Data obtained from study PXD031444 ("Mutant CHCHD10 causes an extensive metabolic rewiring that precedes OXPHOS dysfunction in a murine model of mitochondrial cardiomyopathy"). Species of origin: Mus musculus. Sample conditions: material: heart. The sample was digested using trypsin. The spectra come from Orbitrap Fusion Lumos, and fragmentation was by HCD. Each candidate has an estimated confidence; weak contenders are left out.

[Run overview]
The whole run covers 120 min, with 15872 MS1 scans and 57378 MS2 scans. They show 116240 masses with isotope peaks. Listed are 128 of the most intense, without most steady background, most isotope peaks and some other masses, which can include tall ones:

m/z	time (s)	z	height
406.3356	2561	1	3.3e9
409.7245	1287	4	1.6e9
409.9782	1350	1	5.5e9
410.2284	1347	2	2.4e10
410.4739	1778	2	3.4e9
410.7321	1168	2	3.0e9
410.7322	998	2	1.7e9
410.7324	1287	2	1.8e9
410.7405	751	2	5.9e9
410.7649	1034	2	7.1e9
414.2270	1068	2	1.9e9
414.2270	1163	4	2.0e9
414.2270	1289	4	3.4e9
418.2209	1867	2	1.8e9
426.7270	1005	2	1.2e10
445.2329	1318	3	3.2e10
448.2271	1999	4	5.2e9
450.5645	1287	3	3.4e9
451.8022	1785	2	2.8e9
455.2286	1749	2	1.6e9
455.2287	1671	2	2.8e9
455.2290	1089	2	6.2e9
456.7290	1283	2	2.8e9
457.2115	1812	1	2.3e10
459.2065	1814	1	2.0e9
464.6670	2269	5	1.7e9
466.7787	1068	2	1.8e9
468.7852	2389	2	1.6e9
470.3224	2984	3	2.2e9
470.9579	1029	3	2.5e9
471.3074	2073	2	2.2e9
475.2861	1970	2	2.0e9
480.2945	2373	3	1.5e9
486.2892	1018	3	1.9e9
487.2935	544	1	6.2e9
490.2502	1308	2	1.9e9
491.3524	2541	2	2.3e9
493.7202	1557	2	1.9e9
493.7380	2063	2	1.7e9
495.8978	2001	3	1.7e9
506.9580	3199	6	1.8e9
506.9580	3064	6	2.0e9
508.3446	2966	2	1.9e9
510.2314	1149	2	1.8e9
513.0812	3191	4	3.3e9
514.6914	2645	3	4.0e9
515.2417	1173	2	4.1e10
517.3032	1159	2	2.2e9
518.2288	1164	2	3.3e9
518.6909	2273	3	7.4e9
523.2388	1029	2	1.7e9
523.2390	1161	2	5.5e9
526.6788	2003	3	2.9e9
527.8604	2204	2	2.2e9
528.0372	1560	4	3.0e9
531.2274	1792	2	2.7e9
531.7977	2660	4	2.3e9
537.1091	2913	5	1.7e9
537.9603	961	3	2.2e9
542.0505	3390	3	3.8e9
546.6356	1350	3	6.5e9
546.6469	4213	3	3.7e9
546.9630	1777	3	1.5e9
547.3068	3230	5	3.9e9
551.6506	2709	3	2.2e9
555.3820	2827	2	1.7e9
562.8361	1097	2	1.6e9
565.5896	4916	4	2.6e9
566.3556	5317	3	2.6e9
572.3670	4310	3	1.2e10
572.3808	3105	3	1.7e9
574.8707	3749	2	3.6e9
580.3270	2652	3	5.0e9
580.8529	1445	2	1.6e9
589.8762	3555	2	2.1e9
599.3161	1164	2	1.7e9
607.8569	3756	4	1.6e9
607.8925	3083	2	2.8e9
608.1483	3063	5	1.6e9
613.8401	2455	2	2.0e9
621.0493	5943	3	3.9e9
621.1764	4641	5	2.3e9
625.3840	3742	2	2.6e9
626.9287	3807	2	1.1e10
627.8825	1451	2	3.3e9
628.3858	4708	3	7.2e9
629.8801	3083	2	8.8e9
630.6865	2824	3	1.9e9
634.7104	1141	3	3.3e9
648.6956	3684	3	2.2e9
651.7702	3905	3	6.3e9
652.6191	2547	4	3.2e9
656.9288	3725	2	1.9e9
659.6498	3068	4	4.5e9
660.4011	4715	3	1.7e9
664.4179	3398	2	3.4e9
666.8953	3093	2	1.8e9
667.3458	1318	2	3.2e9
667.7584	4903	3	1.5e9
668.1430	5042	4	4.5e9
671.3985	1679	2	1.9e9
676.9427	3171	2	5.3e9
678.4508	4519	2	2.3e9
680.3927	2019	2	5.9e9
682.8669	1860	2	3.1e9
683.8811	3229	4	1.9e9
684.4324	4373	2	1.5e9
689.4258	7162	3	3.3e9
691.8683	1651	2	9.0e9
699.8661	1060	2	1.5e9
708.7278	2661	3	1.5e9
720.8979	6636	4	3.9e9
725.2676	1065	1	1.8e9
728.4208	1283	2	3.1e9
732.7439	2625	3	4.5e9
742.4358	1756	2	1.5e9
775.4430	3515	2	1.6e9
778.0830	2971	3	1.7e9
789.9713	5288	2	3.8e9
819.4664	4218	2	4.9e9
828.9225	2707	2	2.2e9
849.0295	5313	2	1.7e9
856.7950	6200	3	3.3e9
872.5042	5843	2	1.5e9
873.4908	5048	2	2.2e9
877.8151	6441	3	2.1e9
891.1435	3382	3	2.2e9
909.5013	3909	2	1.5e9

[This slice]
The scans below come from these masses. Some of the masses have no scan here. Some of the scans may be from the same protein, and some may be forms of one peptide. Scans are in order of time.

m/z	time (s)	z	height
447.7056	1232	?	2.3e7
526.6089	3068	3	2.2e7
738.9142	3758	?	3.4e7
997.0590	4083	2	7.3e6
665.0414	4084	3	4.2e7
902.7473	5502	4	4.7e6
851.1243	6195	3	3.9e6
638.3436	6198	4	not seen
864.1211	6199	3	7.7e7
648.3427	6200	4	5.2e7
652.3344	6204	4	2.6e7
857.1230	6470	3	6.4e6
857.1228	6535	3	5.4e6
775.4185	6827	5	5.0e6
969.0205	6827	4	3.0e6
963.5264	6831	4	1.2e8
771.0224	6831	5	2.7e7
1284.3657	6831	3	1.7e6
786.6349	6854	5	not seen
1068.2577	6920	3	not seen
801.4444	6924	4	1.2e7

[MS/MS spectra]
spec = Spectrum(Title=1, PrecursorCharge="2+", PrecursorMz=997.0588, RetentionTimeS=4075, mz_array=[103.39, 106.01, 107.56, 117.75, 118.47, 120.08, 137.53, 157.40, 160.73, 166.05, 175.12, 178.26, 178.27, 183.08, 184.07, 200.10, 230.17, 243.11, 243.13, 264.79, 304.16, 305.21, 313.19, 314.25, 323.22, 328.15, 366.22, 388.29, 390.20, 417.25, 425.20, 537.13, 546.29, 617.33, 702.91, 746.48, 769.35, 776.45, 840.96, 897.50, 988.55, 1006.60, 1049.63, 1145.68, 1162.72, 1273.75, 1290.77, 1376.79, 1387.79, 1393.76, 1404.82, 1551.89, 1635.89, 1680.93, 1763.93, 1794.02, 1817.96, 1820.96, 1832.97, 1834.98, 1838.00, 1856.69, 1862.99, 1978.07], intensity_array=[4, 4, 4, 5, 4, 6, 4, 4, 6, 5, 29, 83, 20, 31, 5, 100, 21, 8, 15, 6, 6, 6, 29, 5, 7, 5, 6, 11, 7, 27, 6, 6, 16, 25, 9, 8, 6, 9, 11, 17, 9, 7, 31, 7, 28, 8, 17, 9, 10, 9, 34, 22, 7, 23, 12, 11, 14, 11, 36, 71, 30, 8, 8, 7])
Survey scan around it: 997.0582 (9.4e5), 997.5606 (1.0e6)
Matches: {"AQLEFNQIK[TMTpro]AEIER": "secure, 99%"}
From: Myosin-6 (Myh6, Q02566) (or a close relative)
Peak assignments:
ion	m/z
F immonium	120.08
y1	175.12
b2-NH3	183.08
b2	200.10
NQ internal	243.11
LE internal	243.13
y2	304.16
tag ion	305.21
b3	313.19
LEF internal	390.20
y3	417.25
b4-NH3	425.20
y4	546.29
y5	617.33
y9++	702.91
IK[TMTpro]AE internal	746.48
y10++	776.45
y11++	840.96
y12++	897.50
p-NH3++	988.55
y6	1049.63
y7-NH3	1145.68
y7	1162.72
y8-NH3	1273.75
y8	1290.77
b9	1376.79
y9-NH3	1387.79
y9	1404.82
y10	1551.89
y11	1680.93
y12	1794.02

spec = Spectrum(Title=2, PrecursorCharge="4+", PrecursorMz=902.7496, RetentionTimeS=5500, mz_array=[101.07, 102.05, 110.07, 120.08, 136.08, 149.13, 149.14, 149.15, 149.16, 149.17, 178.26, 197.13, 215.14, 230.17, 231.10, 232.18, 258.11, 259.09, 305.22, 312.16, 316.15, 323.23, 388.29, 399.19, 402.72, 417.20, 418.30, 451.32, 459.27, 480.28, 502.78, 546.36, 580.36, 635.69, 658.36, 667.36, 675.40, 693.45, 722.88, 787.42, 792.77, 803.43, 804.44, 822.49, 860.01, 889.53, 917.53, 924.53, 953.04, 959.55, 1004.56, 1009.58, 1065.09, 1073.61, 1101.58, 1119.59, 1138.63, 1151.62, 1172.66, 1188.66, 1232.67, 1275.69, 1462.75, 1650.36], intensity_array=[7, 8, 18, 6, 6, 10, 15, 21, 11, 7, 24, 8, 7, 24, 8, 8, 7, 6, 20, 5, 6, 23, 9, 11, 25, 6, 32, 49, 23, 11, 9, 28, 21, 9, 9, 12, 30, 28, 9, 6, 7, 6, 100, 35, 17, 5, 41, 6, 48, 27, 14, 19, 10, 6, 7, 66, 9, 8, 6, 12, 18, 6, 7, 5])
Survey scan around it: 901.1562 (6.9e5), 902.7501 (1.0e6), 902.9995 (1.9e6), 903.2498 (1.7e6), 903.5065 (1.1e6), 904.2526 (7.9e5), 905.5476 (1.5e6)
Matches: {"[TMTpro]-LQEEISDLTEQLGEGGK[TMTpro]NVHELEK[TMTpro]": "secure, 99%"}
From: Myosin-6 (Myh6, Q02566)
Peak assignments:
ion	m/z
Q immonium	101.07
E immonium	102.05
H immonium	110.07
LT-H2O internal	197.13
LT internal	215.14
TE internal	231.10
QE internal	258.11
EE internal	259.09
tag ion	305.22
ISD internal	316.15
SDLT internal	417.20
b1	418.30
y1	451.32
y5++	480.28
b2	546.36
y2	580.36
y12+++	635.69
b3	675.40
y3	693.45
b4-NH3	787.42
b4	804.44
y4	822.49
y10++	860.01
a5	889.53
b5	917.53
y11++	924.53
y12++	953.04
y5	959.55
b6	1004.56
y13++	1009.58
y14-NH3++	1065.09
y14++	1073.61
b7-H2O	1101.58
b7	1119.59
y7	1172.66
y16++	1188.66
b8	1232.67
b18++	1275.69
b10	1462.75

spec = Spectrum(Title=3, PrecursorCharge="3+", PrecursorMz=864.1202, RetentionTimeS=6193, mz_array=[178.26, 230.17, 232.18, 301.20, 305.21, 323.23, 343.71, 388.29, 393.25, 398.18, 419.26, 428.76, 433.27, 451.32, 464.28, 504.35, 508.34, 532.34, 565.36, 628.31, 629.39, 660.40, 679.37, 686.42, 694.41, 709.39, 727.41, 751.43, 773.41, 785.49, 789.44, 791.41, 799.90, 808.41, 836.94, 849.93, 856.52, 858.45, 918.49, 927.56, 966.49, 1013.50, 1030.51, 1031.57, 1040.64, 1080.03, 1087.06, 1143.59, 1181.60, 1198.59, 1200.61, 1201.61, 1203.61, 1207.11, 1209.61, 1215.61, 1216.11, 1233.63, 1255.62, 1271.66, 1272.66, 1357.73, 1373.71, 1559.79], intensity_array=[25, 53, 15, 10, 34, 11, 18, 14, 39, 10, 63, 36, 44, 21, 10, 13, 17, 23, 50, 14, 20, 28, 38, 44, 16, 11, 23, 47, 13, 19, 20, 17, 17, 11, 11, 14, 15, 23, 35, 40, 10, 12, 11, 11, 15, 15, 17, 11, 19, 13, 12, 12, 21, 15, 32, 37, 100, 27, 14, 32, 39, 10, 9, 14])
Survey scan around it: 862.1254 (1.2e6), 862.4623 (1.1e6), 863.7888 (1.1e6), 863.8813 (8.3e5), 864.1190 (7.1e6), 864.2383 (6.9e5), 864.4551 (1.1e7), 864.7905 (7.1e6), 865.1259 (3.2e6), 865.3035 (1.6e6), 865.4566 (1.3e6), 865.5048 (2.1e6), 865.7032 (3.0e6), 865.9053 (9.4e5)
Matches: {"[TMTpro]-NLQEEISDLTEQLGEGGK[TMTpro] and a sodium ion in place of a proton (+21.982 Da), position not fixed by the fragments": "probable, 90%"}
From: Myosin-6 (Myh6, Q02566)
Peak assignments:
ion	m/z
tag ion	305.21
b1	419.26
y1	451.32
a2	504.35
y2	508.34
b2	532.34
y3	565.36
b3	660.40
y10++	679.37
y4	694.41
y5	751.43
b4	789.44
y13++	836.94
p-NH3+++	858.45
b5	918.49
b6	1031.57
y8	1143.59
b8-H2O	1215.61
b8	1233.63
y10	1357.73
y12	1559.79

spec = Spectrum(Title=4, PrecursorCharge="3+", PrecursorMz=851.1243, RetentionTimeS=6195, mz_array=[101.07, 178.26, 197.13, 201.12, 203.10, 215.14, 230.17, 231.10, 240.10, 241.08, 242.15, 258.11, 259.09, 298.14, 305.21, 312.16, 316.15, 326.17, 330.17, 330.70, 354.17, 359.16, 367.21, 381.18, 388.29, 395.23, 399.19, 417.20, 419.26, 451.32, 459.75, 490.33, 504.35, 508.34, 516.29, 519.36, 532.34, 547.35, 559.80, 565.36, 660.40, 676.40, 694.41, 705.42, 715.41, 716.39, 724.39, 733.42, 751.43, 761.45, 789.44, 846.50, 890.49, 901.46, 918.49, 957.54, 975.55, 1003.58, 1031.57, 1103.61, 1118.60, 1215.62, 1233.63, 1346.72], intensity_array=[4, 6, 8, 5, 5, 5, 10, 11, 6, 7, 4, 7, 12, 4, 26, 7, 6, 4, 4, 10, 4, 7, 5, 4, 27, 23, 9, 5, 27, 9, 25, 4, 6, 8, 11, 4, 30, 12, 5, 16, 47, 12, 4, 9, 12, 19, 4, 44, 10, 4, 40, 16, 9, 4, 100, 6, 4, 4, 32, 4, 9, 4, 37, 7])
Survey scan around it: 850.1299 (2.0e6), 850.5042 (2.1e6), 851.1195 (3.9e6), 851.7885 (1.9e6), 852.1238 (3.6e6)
Matches: {"[TMTpro]-NLQEEISDLTEQ[Ammonia-loss]LGEGGK[TMTpro]": "uncertain, 40%"}
From: Myosin-6 (Myh6, Q02566), if the peptide is right
Peak assignments:
ion	m/z
Q immonium	101.07
LT-H2O internal	197.13
IS internal	201.12
TE-CO internal	203.10
LT internal	215.14
TE internal	231.10
QE-H2O internal	240.10
EQ[Ammonia-loss] internal	241.08
LQ internal	242.15
QE internal	258.11
EE internal	259.09
ISD-H2O internal	298.14
tag ion	305.21
EIS-H2O internal	312.16
ISD internal	316.15
EIS internal	330.17
EQ[Ammonia-loss]L internal	354.17
y5-H2O++	367.21
SDLT internal	417.20
b1	419.26
y1	451.32
y2-H2O	490.33
a2	504.35
y2	508.34
b2	532.34
y3-H2O	547.35
y3	565.36
b3	660.40
y4-H2O	676.40
y4	694.41
y5-H2O	733.42
y5	751.43
a4	761.45
b4	789.44
y6-H2O	846.50
a5	890.49
b5-NH3	901.46
b5	918.49
y7-H2O	957.54
y7	975.55
a6	1003.58
b6	1031.57
b7	1118.60
b8-H2O	1215.62
b8	1233.63
b9	1346.72

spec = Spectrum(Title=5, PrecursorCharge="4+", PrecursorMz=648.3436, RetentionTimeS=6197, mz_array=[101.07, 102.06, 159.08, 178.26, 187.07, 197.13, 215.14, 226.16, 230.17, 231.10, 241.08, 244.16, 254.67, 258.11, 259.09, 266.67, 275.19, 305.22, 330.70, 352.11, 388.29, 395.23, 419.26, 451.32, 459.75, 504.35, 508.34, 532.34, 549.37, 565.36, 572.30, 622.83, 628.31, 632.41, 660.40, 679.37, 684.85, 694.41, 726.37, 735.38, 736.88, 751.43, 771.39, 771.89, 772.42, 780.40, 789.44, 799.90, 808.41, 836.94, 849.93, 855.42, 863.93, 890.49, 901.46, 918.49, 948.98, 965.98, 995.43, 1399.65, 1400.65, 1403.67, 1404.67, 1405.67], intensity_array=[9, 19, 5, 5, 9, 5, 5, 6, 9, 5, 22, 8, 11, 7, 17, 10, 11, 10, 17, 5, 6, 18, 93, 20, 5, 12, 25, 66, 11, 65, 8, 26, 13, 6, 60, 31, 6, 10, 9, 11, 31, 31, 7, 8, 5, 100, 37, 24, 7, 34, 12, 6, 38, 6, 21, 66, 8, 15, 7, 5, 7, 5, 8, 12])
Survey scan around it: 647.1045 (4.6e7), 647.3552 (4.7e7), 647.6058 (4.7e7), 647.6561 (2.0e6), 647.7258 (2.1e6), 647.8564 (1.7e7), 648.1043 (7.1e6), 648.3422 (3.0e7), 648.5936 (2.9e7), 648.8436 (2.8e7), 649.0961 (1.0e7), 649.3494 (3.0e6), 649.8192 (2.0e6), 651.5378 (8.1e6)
Same neutral mass as scan 3, in a different charge state and at about the same time. Shared peaks include that scan's b5, y1, y2, y3, y4, y5, y10++ and y13++.
Matches: {"[TMTpro]-NLQEEISDLTEQLGEGGK[TMTpro], carrying a sodium ion in place of a proton (+21.982 Da) at an undetermined site": "probable, 90%"}
From: Myosin-6 (Myh6, Q02566)
Peak assignments:
ion	m/z
Q immonium	101.07
E immonium	102.06
GE-CO internal	159.08
GE internal	187.07
LT-H2O internal	197.13
LT internal	215.14
y1++	226.16
EE-CO internal	231.10
EE-H2O internal	241.08
y2++	254.67
QE internal	258.11
EE internal	259.09
tag ion	305.22
b1	419.26
y1	451.32
a2	504.35
y2	508.34
b2	532.34
y3	565.36
y8++	572.30
y9++	622.83
a3	632.41
b3	660.40
y10++	679.37
y4	694.41
y11++	736.88
y5	751.43
y12-H2O++	771.39
y12-NH3++	771.89
b4-NH3	772.42
y12++	780.40
b4	789.44
y13++	836.94
a5	890.49
y14++	901.46
b5	918.49
y15++	965.98

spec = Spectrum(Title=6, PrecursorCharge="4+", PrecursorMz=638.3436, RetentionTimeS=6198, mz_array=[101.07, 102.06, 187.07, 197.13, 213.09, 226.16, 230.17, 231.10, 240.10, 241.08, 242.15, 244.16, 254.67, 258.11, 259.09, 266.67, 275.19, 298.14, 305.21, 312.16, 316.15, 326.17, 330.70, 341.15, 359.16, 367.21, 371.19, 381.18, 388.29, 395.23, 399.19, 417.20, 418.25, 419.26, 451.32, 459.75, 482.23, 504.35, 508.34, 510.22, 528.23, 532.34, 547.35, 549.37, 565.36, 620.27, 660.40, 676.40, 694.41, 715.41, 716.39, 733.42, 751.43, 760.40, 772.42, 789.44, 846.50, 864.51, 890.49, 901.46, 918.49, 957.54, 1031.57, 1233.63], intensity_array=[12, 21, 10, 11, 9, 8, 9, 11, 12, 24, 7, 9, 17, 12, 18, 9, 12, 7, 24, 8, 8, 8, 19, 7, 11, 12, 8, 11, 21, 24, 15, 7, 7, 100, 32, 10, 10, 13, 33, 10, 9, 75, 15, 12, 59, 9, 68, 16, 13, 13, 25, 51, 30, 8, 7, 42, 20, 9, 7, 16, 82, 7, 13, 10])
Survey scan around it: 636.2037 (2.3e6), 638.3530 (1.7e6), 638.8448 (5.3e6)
Matches: unassigned

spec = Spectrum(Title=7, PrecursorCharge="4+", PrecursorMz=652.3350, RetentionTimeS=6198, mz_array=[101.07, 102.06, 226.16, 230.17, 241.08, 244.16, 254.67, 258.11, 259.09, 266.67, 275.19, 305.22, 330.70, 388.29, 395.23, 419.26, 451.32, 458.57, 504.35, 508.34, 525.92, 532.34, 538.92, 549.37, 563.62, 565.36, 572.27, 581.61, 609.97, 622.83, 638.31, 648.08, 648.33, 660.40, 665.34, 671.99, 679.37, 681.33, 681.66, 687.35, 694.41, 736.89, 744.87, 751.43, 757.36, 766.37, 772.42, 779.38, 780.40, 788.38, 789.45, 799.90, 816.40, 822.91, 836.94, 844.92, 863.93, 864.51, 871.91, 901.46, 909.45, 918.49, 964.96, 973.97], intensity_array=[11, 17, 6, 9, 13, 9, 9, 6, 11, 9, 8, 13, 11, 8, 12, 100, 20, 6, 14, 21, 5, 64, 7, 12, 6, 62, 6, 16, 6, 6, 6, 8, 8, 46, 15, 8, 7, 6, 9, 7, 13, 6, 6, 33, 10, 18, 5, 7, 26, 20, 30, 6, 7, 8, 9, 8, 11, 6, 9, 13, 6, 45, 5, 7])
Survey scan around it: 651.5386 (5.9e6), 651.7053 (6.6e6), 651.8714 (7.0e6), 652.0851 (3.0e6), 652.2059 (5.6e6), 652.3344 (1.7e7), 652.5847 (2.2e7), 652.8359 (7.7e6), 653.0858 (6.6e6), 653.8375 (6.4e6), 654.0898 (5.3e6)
Against scan 5, this peptide measures about 15.97 Da heavier. Recurring here: scan 5's b5, y1, y1++, y2, y2++, y3, y4 and y5. Shifted by that mass, divided by the ion's charge: scan 5's y10++ to 687.35, y11++ to 744.87, y12++ to 788.38, y13++ to 844.92, y14++ to 909.45.
Matches: {"[TMTpro]-NLQEEISDLTEQLGEGGK[TMTpro] with a calcium ion in place of two protons (+37.947 Da); the site is not settled": "probable, 90%"}
From: Myosin-6 (Myh6, Q02566)
Peak assignments:
ion	m/z
Q immonium	101.07
E immonium	102.06
y1++	226.16
EE-H2O internal	241.08
y2++	254.67
QE internal	258.11
EE internal	259.09
tag ion	305.22
b1	419.26
y1	451.32
a2	504.35
y2	508.34
b2	532.34
y3	565.36
p-NH3++++	648.08
p-NH3++++ isotope	648.33
b3	660.40
y10++	687.35
y4	694.41
y11++	744.87
y5	751.43
b4-NH3	772.42
y12-H2O++	779.38
y12++	788.38
b4	789.45
y13++	844.92
y6	864.51
b5-NH3	901.46
y14++	909.45
b5	918.49
y15-H2O++	964.96
y15++	973.97

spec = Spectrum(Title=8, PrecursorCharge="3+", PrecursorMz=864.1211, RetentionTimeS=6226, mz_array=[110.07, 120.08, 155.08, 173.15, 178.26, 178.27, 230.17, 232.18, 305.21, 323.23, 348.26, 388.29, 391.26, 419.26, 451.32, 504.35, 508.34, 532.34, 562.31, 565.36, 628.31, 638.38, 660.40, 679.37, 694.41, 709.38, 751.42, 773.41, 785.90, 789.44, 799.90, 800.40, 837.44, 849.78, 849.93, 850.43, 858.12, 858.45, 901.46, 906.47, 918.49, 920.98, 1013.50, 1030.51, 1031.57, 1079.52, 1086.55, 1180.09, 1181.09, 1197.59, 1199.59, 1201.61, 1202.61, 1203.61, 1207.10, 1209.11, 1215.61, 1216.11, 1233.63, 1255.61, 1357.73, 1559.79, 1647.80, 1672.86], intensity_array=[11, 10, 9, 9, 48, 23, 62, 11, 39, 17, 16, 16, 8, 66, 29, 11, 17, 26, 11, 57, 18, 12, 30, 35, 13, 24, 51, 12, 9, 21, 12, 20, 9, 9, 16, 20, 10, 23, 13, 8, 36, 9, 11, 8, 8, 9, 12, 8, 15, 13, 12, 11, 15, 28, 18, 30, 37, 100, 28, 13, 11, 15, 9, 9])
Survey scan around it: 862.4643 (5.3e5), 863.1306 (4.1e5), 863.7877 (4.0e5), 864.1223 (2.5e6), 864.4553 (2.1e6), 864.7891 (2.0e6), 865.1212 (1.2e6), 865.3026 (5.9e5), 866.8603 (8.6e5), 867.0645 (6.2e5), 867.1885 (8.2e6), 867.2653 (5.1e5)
The same precursor as scan 3. The peaks in common include scan 3's y1, y2, y3, y4, y5, y10, y10++ and y12.
Matches: {"[TMTpro]-NLQEEISDLTEQLGEGGK[TMTpro], carrying a sodium ion in place of a proton (+21.982 Da) at an undetermined site": "probable, 90%"}
From: Myosin-6 (Myh6, Q02566)
Peak assignments:
ion	m/z
tag ion	305.21
a1	391.26
b1	419.26
y1	451.32
a2	504.35
y2	508.34
b2	532.34
y3	565.36
b3	660.40
y10++	679.37
y4	694.41
y5	751.42
b4	789.44
p-H2O+++	858.12
p-NH3+++	858.45
y14++	901.46
b5	918.49
b6	1031.57
y17++	1086.55
b8-H2O	1215.61
b8	1233.63
y10	1357.73
y12	1559.79
y13	1672.86

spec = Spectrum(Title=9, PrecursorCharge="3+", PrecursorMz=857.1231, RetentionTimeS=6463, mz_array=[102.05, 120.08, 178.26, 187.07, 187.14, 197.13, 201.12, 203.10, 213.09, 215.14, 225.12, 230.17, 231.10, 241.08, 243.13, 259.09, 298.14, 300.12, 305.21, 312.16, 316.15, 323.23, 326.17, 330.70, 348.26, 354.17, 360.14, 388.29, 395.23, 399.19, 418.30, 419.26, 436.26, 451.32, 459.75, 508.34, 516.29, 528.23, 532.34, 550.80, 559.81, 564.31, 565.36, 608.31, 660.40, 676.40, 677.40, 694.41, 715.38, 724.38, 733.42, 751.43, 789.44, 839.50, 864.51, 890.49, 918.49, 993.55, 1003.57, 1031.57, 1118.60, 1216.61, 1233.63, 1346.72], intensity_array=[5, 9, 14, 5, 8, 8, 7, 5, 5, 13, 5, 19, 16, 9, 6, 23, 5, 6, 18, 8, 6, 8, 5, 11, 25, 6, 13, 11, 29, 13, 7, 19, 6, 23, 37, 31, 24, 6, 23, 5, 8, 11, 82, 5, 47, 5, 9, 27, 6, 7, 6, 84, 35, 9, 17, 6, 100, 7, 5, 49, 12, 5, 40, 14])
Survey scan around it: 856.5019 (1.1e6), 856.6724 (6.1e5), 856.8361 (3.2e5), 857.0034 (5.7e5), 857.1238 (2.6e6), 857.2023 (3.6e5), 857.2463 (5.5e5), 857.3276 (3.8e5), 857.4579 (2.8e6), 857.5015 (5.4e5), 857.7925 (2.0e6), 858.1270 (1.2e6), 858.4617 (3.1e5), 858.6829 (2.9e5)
Relative to scan 3, this peptide measures about 20.99 Da lighter. Shared peaks include that scan's b5, b6, b8, y1, y2, y3, y4 and y5.
Matches: {"[TMTpro]-NLQEEISDLTEQ[Deamidated]LGEGGK[TMTpro]": "probable, 95%"}
From: Myosin-6 (Myh6, Q02566)
Peak assignments:
ion	m/z
E immonium	102.05
GE internal	187.07
LT-CO internal	187.14
LT-H2O internal	197.13
IS internal	201.12
TE-CO internal	203.10
TE-H2O internal	213.09
LT internal	215.14
EI-H2O internal	225.12
TE internal	231.10
EE-H2O internal	241.08
EI internal	243.13
EE internal	259.09
ISD-H2O internal	298.14
tag ion	305.21
ISD internal	316.15
TEQ[Deamidated] internal	360.14
b1	419.26
y1	451.32
y2	508.34
b2	532.34
y3	565.36
b3	660.40
y4-H2O	676.40
y4	694.41
y5-H2O	733.42
y5	751.43
b4	789.44
y6	864.51
a5	890.49
b5	918.49
y7	993.55
a6	1003.57
b6	1031.57
b7	1118.60
b8-NH3	1216.61
b8	1233.63
b9	1346.72

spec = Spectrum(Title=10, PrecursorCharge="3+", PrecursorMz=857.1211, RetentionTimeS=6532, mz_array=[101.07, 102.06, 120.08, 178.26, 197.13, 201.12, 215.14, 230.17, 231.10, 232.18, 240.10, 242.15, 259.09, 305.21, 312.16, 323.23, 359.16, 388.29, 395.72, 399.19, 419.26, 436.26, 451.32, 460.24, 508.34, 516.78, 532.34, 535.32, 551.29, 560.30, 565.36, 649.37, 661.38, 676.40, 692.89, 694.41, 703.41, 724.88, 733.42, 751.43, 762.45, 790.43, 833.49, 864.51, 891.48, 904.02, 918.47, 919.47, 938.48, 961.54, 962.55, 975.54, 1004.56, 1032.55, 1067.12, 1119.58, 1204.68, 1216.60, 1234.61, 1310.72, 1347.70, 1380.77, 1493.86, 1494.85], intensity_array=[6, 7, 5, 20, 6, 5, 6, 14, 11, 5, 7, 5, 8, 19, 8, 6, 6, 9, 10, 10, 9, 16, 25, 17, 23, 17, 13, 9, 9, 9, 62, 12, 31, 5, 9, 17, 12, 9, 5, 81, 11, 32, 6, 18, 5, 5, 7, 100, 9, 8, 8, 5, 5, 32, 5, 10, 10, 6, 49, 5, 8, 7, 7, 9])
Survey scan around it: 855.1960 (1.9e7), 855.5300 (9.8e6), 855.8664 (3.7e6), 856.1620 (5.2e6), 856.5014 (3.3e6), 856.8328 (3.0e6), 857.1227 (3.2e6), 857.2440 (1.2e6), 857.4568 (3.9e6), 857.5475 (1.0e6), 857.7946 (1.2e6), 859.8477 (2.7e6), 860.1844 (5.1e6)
The same precursor as scan 9. A modification may sit on another residue here, which would move the fragments between the two sites. The peaks in common include that scan's b1, b2, y1, y2, y3, y4, y5 and y6.
Matches: {"[TMTpro]-NLQ[Deamidated]EEISDLTEQLGEGGK[TMTpro]": "secure, 99%"}
From: Myosin-6 (Myh6, Q02566)
Peak assignments:
ion	m/z
Q immonium	101.07
E immonium	102.06
LT-H2O internal	197.13
IS internal	201.12
LT internal	215.14
TE internal	231.10
QL internal	242.15
Q[Deamidated]E internal	259.09
tag ion	305.21
TEQ internal	359.16
b1	419.26
y1	451.32
y2	508.34
b2	532.34
y3	565.36
b3	661.38
y4-H2O	676.40
y4	694.41
y5-H2O	733.42
y5	751.43
b4	790.43
y6	864.51
a5	891.48
b5	919.47
y7-NH3	975.54
a6	1004.56
b6	1032.55
b7	1119.58
b8-H2O	1216.60
b8	1234.61
b9	1347.70

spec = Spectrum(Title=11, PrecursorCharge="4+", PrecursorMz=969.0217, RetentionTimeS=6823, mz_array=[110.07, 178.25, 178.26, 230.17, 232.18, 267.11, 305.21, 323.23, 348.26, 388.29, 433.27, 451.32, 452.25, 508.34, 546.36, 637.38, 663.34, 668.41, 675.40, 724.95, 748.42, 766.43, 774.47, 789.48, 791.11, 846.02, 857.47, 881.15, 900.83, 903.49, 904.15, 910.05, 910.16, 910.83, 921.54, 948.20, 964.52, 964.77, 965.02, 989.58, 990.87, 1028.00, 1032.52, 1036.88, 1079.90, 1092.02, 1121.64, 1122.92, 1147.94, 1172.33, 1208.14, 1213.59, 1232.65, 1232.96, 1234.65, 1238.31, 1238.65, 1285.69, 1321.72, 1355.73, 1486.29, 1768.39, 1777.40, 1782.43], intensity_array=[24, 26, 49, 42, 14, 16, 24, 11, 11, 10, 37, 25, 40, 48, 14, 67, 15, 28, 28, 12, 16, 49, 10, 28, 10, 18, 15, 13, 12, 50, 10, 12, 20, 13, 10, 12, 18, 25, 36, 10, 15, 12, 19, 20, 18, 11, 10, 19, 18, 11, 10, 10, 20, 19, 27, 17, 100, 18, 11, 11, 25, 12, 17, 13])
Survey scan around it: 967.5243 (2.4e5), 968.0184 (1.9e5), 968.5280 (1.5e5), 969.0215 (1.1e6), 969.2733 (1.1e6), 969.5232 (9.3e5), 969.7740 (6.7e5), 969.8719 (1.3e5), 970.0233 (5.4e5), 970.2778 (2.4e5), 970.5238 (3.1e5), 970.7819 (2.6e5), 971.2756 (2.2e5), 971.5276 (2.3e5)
Matches: {"[TMTpro]-QLEVEK[TMTpro]LELQSALEEAEASLEHEEGK[TMTpro] plus a sodium ion in place of a proton (+21.982 Da), site not determined": "probable, 90%"}
From: Myosin-6 (Myh6, Q02566)
Peak assignments:
ion	m/z
H immonium	110.07
EH internal	267.11
tag ion	305.21
b1	433.27
y1	451.32
y5++	452.25
y2	508.34
b2	546.36
y3	637.38
b6++	668.41
b3	675.40
b7++	724.95
y4-H2O	748.42
y4	766.43
b4	774.47
b8++	789.48
b9++	846.02
b10++	910.05
p-H2O++++	964.52
p-NH3++++	964.77
p-NH3++++ isotope	965.02
y16++	1028.00
y6	1032.52
y17++	1092.02
y8	1232.65
b17++	1285.69
b19-H2O++	1355.73

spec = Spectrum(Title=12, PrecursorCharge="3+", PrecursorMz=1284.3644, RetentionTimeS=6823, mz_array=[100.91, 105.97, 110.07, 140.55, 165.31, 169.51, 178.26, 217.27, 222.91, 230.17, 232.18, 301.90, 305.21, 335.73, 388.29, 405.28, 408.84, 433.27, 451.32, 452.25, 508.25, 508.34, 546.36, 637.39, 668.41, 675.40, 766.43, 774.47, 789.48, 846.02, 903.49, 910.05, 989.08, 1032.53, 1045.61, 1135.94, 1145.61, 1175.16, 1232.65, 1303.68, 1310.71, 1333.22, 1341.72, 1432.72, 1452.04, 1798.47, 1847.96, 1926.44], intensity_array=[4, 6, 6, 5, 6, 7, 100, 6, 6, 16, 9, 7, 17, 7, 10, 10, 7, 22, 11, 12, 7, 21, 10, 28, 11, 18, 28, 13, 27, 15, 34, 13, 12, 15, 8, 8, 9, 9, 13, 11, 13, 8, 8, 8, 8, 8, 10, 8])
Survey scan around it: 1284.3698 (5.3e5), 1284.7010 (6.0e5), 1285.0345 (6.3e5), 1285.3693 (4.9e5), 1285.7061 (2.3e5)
Relative to scan 11, this peptide measures about 21.99 Da lighter. The peaks in common include scan 11's b10++, y1, y2, y3, y4, y5++, y6 and y8.
Matches: {"[TMTpro]-QLEVEK[TMTpro]LELQSALEEAEASLEHEEGK[TMTpro]": "secure, 99%"}
From: Myosin-6 (Myh6, Q02566)
Peak assignments:
ion	m/z
H immonium	110.07
tag ion	305.21
a1	405.28
b1	433.27
y1	451.32
y5++	452.25
y2	508.34
b2	546.36
y3	637.39
b6++	668.41
b3	675.40
y4	766.43
b4	774.47
b8++	789.48
b9++	846.02
y5	903.49
b10++	910.05
b12++	989.08
y6	1032.53
b13++	1045.61
y7	1145.61
y8	1232.65
y9	1303.68
y10	1432.72

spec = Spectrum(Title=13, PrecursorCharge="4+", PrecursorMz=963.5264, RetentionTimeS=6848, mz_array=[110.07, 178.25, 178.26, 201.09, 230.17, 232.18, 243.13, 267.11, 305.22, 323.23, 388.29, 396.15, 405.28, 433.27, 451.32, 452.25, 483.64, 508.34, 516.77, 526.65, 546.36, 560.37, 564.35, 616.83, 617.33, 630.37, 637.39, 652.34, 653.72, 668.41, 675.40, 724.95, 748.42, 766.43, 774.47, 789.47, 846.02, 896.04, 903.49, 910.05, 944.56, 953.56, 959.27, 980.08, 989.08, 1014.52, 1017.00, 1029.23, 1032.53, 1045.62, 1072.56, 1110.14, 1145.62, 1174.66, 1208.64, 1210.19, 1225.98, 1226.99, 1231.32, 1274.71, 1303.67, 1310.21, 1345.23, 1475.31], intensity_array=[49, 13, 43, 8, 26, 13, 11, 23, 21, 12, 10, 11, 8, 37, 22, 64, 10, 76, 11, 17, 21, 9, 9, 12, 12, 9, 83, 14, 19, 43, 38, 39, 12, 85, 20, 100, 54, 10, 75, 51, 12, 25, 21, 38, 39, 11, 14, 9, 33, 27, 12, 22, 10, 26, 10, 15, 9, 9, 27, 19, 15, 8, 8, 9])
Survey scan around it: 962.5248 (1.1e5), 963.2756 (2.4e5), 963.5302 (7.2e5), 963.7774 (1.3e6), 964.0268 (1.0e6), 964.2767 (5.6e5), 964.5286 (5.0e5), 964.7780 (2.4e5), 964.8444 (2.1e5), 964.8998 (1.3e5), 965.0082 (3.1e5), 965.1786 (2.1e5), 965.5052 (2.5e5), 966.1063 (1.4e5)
Same neutral mass as scan 12, at another charge and at about the same time. Shared peaks include that scan's y2, y3, y4, y5, y5++, y6, y7 and y9.
Matches: {"[TMTpro]-QLEVEK[TMTpro]LELQSALEEAEASLEHEEGK[TMTpro]": "secure, 99%"}
From: Myosin-6 (Myh6, Q02566)
Peak assignments:
ion	m/z
H immonium	110.07
EA internal	201.09
LE internal	243.13
EH internal	267.11
tag ion	305.22
EHE internal	396.15
a1	405.28
b1	433.27
y1	451.32
y5++	452.25
y2	508.34
y6++	516.77
b2	546.36
y8++	616.83
y8++ isotope	617.33
y3	637.39
y9++	652.34
b6++	668.41
b3	675.40
b7++	724.95
y4-H2O	748.42
y4	766.43
b4	774.47
b8++	789.47
b9++	846.02
y5	903.49
b10++	910.05
b11-H2O++	944.56
b11++	953.56
p-NH3++++	959.27
b12-H2O++	980.08
b12++	989.08
y6-H2O	1014.52
y16++	1017.00
b22+++	1029.23
y6	1032.53
b13++	1045.62
b14++	1110.14
y7	1145.62
b15++	1174.66
b16++	1210.19
b17++	1274.71
y9	1303.67
b18++	1310.21
b19-NH3++	1345.23

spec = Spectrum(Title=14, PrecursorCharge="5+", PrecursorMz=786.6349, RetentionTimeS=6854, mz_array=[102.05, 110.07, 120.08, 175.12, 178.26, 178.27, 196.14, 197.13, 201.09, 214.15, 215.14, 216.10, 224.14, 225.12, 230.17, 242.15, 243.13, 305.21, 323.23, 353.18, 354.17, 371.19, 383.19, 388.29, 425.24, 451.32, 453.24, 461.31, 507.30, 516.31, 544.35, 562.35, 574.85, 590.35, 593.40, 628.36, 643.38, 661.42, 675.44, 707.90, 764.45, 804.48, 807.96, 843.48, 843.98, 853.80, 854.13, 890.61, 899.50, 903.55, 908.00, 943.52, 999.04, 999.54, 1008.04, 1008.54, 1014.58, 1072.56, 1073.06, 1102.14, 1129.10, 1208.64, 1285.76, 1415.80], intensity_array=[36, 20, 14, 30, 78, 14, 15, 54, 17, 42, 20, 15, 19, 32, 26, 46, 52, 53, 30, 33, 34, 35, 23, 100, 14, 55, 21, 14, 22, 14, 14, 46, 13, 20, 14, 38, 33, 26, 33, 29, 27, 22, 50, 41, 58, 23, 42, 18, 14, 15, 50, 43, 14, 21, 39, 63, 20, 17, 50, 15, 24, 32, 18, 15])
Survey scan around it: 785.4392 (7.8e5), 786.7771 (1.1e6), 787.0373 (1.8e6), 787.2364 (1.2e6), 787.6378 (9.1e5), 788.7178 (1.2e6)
Matches: {"QLEVEK[TMTpro]LELQSALEEAEASLEHEEGK[TMTpro]ILR": "secure, 99%"}
From: Myosin-6 (Myh6, Q02566)
Peak assignments:
ion	m/z
E immonium	102.05
H immonium	110.07
y1	175.12
EA internal	201.09
a2	214.15
LE-CO internal	215.14
QS internal	216.10
b2-H2O	224.14
b2-NH3	225.12
b2	242.15
LE internal	243.13
tag ion	305.21
b3-H2O	353.18
b3-NH3	354.17
b3	371.19
b4-NH3	453.24
b6-H2O++	507.30
b6++	516.31
EK[TMTpro] internal	562.35
y7++	574.85
b8-H2O++	628.36
y8++	643.38
VEK[TMTpro] internal	661.42
EK[TMTpro]L internal	675.44
y9++	707.90
y10++	764.45
EK[TMTpro]LE internal	804.48
y11++	807.96
y12++	843.48
y12++ isotope	843.98
y5	890.61
y13++	908.00
y14++	943.52
y15-H2O++	999.04
y15-H2O++ isotope	999.54
y15++	1008.04
y15++ isotope	1008.54
b6-NH3	1014.58
y16++	1072.56
y17++	1129.10
y8	1285.76

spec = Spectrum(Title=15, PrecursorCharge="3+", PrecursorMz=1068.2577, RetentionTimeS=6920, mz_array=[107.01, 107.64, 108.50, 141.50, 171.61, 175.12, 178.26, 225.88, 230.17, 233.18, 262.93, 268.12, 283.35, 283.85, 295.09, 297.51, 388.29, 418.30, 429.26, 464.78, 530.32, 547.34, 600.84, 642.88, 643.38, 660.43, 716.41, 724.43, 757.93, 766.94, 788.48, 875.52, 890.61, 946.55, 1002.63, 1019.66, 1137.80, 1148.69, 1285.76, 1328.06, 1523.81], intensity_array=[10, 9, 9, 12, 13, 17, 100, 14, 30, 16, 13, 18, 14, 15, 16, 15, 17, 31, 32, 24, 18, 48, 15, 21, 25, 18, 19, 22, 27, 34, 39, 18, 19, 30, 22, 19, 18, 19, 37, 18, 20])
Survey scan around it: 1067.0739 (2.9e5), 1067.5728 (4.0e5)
Compared with scan 14, the neutral mass is about 726.39 Da lighter. Recurring here: scan 14's y1, y5, y8 and y8++.
Matches: {"[TMTpro]-LELQSALEEAEASLEHEEGK[TMTpro]ILR": "secure, 99%"}
From: Myosin-6 (Myh6, Q02566) (or a close relative)
Peak assignments:
ion	m/z
y1	175.12
b1	418.30
b2	547.34
y8++	643.38
b3	660.43
b4	788.48
b5	875.52
y5	890.61
b6	946.55
y6-NH3	1002.63
y6	1019.66
y7	1148.69
y8	1285.76

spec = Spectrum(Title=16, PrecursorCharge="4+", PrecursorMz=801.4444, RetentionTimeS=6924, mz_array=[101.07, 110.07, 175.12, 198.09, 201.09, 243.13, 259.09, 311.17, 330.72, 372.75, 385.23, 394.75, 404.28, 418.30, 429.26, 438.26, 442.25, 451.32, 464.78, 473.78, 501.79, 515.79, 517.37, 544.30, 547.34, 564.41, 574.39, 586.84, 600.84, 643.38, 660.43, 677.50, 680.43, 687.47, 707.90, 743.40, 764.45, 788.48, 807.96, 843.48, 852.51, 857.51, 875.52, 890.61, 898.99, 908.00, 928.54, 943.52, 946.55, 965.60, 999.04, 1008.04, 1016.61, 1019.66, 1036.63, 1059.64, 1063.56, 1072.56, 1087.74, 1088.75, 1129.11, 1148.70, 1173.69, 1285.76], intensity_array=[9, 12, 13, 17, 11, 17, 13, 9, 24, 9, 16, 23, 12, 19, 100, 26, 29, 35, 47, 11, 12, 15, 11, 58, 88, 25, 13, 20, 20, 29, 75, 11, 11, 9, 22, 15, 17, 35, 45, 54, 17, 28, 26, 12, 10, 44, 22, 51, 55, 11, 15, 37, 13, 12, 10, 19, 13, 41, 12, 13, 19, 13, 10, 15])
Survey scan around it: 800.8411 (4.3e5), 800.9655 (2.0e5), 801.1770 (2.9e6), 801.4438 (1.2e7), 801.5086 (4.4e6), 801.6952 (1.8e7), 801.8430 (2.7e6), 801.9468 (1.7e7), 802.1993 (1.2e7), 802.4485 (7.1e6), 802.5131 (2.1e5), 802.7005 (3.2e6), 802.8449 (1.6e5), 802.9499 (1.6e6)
The same neutral mass as scan 15, in a different charge state and at about the same time. The peaks in common include that scan's b5, b6, y1, y5, y6, y7, y8 and y8++.
Matches: {"[TMTpro]-LELQSALEEAEASLEHEEGK[TMTpro]ILR": "secure, 99%"}
From: Myosin-6 (Myh6, Q02566) (or a close relative)
Peak assignments:
ion	m/z
Q immonium	101.07
H immonium	110.07
y1	175.12
EA internal	201.09
EL internal	243.13
EE internal	259.09
b1	418.30
y8+++	429.26
b2	547.34
y8++	643.38
b3	660.43
y9++	707.90
y10++	764.45
b4	788.48
y11++	807.96
y12++	843.48
b5-H2O	857.51
b5	875.52
y5	890.61
y13-H2O++	898.99
y13++	908.00
b6-H2O	928.54
y14++	943.52
b6	946.55
y15-H2O++	999.04
y15++	1008.04
y6	1019.66
b7	1059.64
y16-H2O++	1063.56
y16++	1072.56
y17++	1129.11
y7	1148.70
y8	1285.76
Probably mixed in: [TMTpro]-VIHDNFGIVEGLMTTVHAITATQK[TMTpro] (4+), giving y1 451.32, b2 517.37, y3 680.43, y5 852.51, y6 965.60, y7 1036.63, y8 1173.69

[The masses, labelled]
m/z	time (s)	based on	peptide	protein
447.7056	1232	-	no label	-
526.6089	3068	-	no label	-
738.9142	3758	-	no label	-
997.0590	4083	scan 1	AQLEFNQIK[TMTpro]AEIER	Myh6 (or a close relative)
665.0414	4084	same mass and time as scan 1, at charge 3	AQLEFNQIK[TMTpro]AEIER	Myh6 (or a close relative)
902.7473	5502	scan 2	[TMTpro]-LQEEISDLTEQLGEGGK[TMTpro]NVHELEK[TMTpro]	Myh6
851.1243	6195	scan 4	[TMTpro]-NLQEEISDLTEQ[Ammonia-loss]LGEGGK[TMTpro] (only a guess)	Myh6, if the peptide is right
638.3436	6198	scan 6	no label	-
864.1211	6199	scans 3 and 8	[TMTpro]-NLQEEISDLTEQLGEGGK[TMTpro] and a sodium ion in place of a proton (+21.982 Da), position not fixed by the fragments	Myh6
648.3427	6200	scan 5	[TMTpro]-NLQEEISDLTEQLGEGGK[TMTpro] plus a sodium ion in place of a proton (+21.982 Da), site not determined	Myh6
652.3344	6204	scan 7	[TMTpro]-NLQEEISDLTEQLGEGGK[TMTpro] with a calcium ion in place of two protons (+37.947 Da) (unlocalised)	Myh6
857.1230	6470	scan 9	[TMTpro]-NLQEEISDLTEQ[Deamidated]LGEGGK[TMTpro]	Myh6
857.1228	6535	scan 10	[TMTpro]-NLQ[Deamidated]EEISDLTEQLGEGGK[TMTpro]	Myh6
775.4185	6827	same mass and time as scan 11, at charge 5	[TMTpro]-QLEVEK[TMTpro]LELQSALEEAEASLEHEEGK[TMTpro], carrying a sodium ion in place of a proton (+21.982 Da) at an undetermined site	Myh6
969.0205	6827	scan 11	[TMTpro]-QLEVEK[TMTpro]LELQSALEEAEASLEHEEGK[TMTpro] with a sodium ion in place of a proton (+21.982 Da) (unlocalised)	Myh6
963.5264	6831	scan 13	[TMTpro]-QLEVEK[TMTpro]LELQSALEEAEASLEHEEGK[TMTpro]	Myh6
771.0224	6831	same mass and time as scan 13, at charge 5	[TMTpro]-QLEVEK[TMTpro]LELQSALEEAEASLEHEEGK[TMTpro]	Myh6
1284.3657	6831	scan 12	[TMTpro]-QLEVEK[TMTpro]LELQSALEEAEASLEHEEGK[TMTpro]	Myh6
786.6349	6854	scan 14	QLEVEK[TMTpro]LELQSALEEAEASLEHEEGK[TMTpro]ILR	Myh6
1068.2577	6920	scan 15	[TMTpro]-LELQSALEEAEASLEHEEGK[TMTpro]ILR	Myh6 (or a close relative)
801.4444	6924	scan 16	[TMTpro]-LELQSALEEAEASLEHEEGK[TMTpro]ILR	Myh6 (or a close relative)

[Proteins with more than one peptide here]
- Scans 1, 2, 3, 5, 7, 8, 9, 10, 11, 12, 13, 14, 15 and 16: 6 peptides of Myosin-6 (Myh6, Q02566). These scans cover residues 1506-1530 and 1534-1576 of its 1938 residues. 2 of the peptides could also come from a close relative. Scan 4 may belong here too.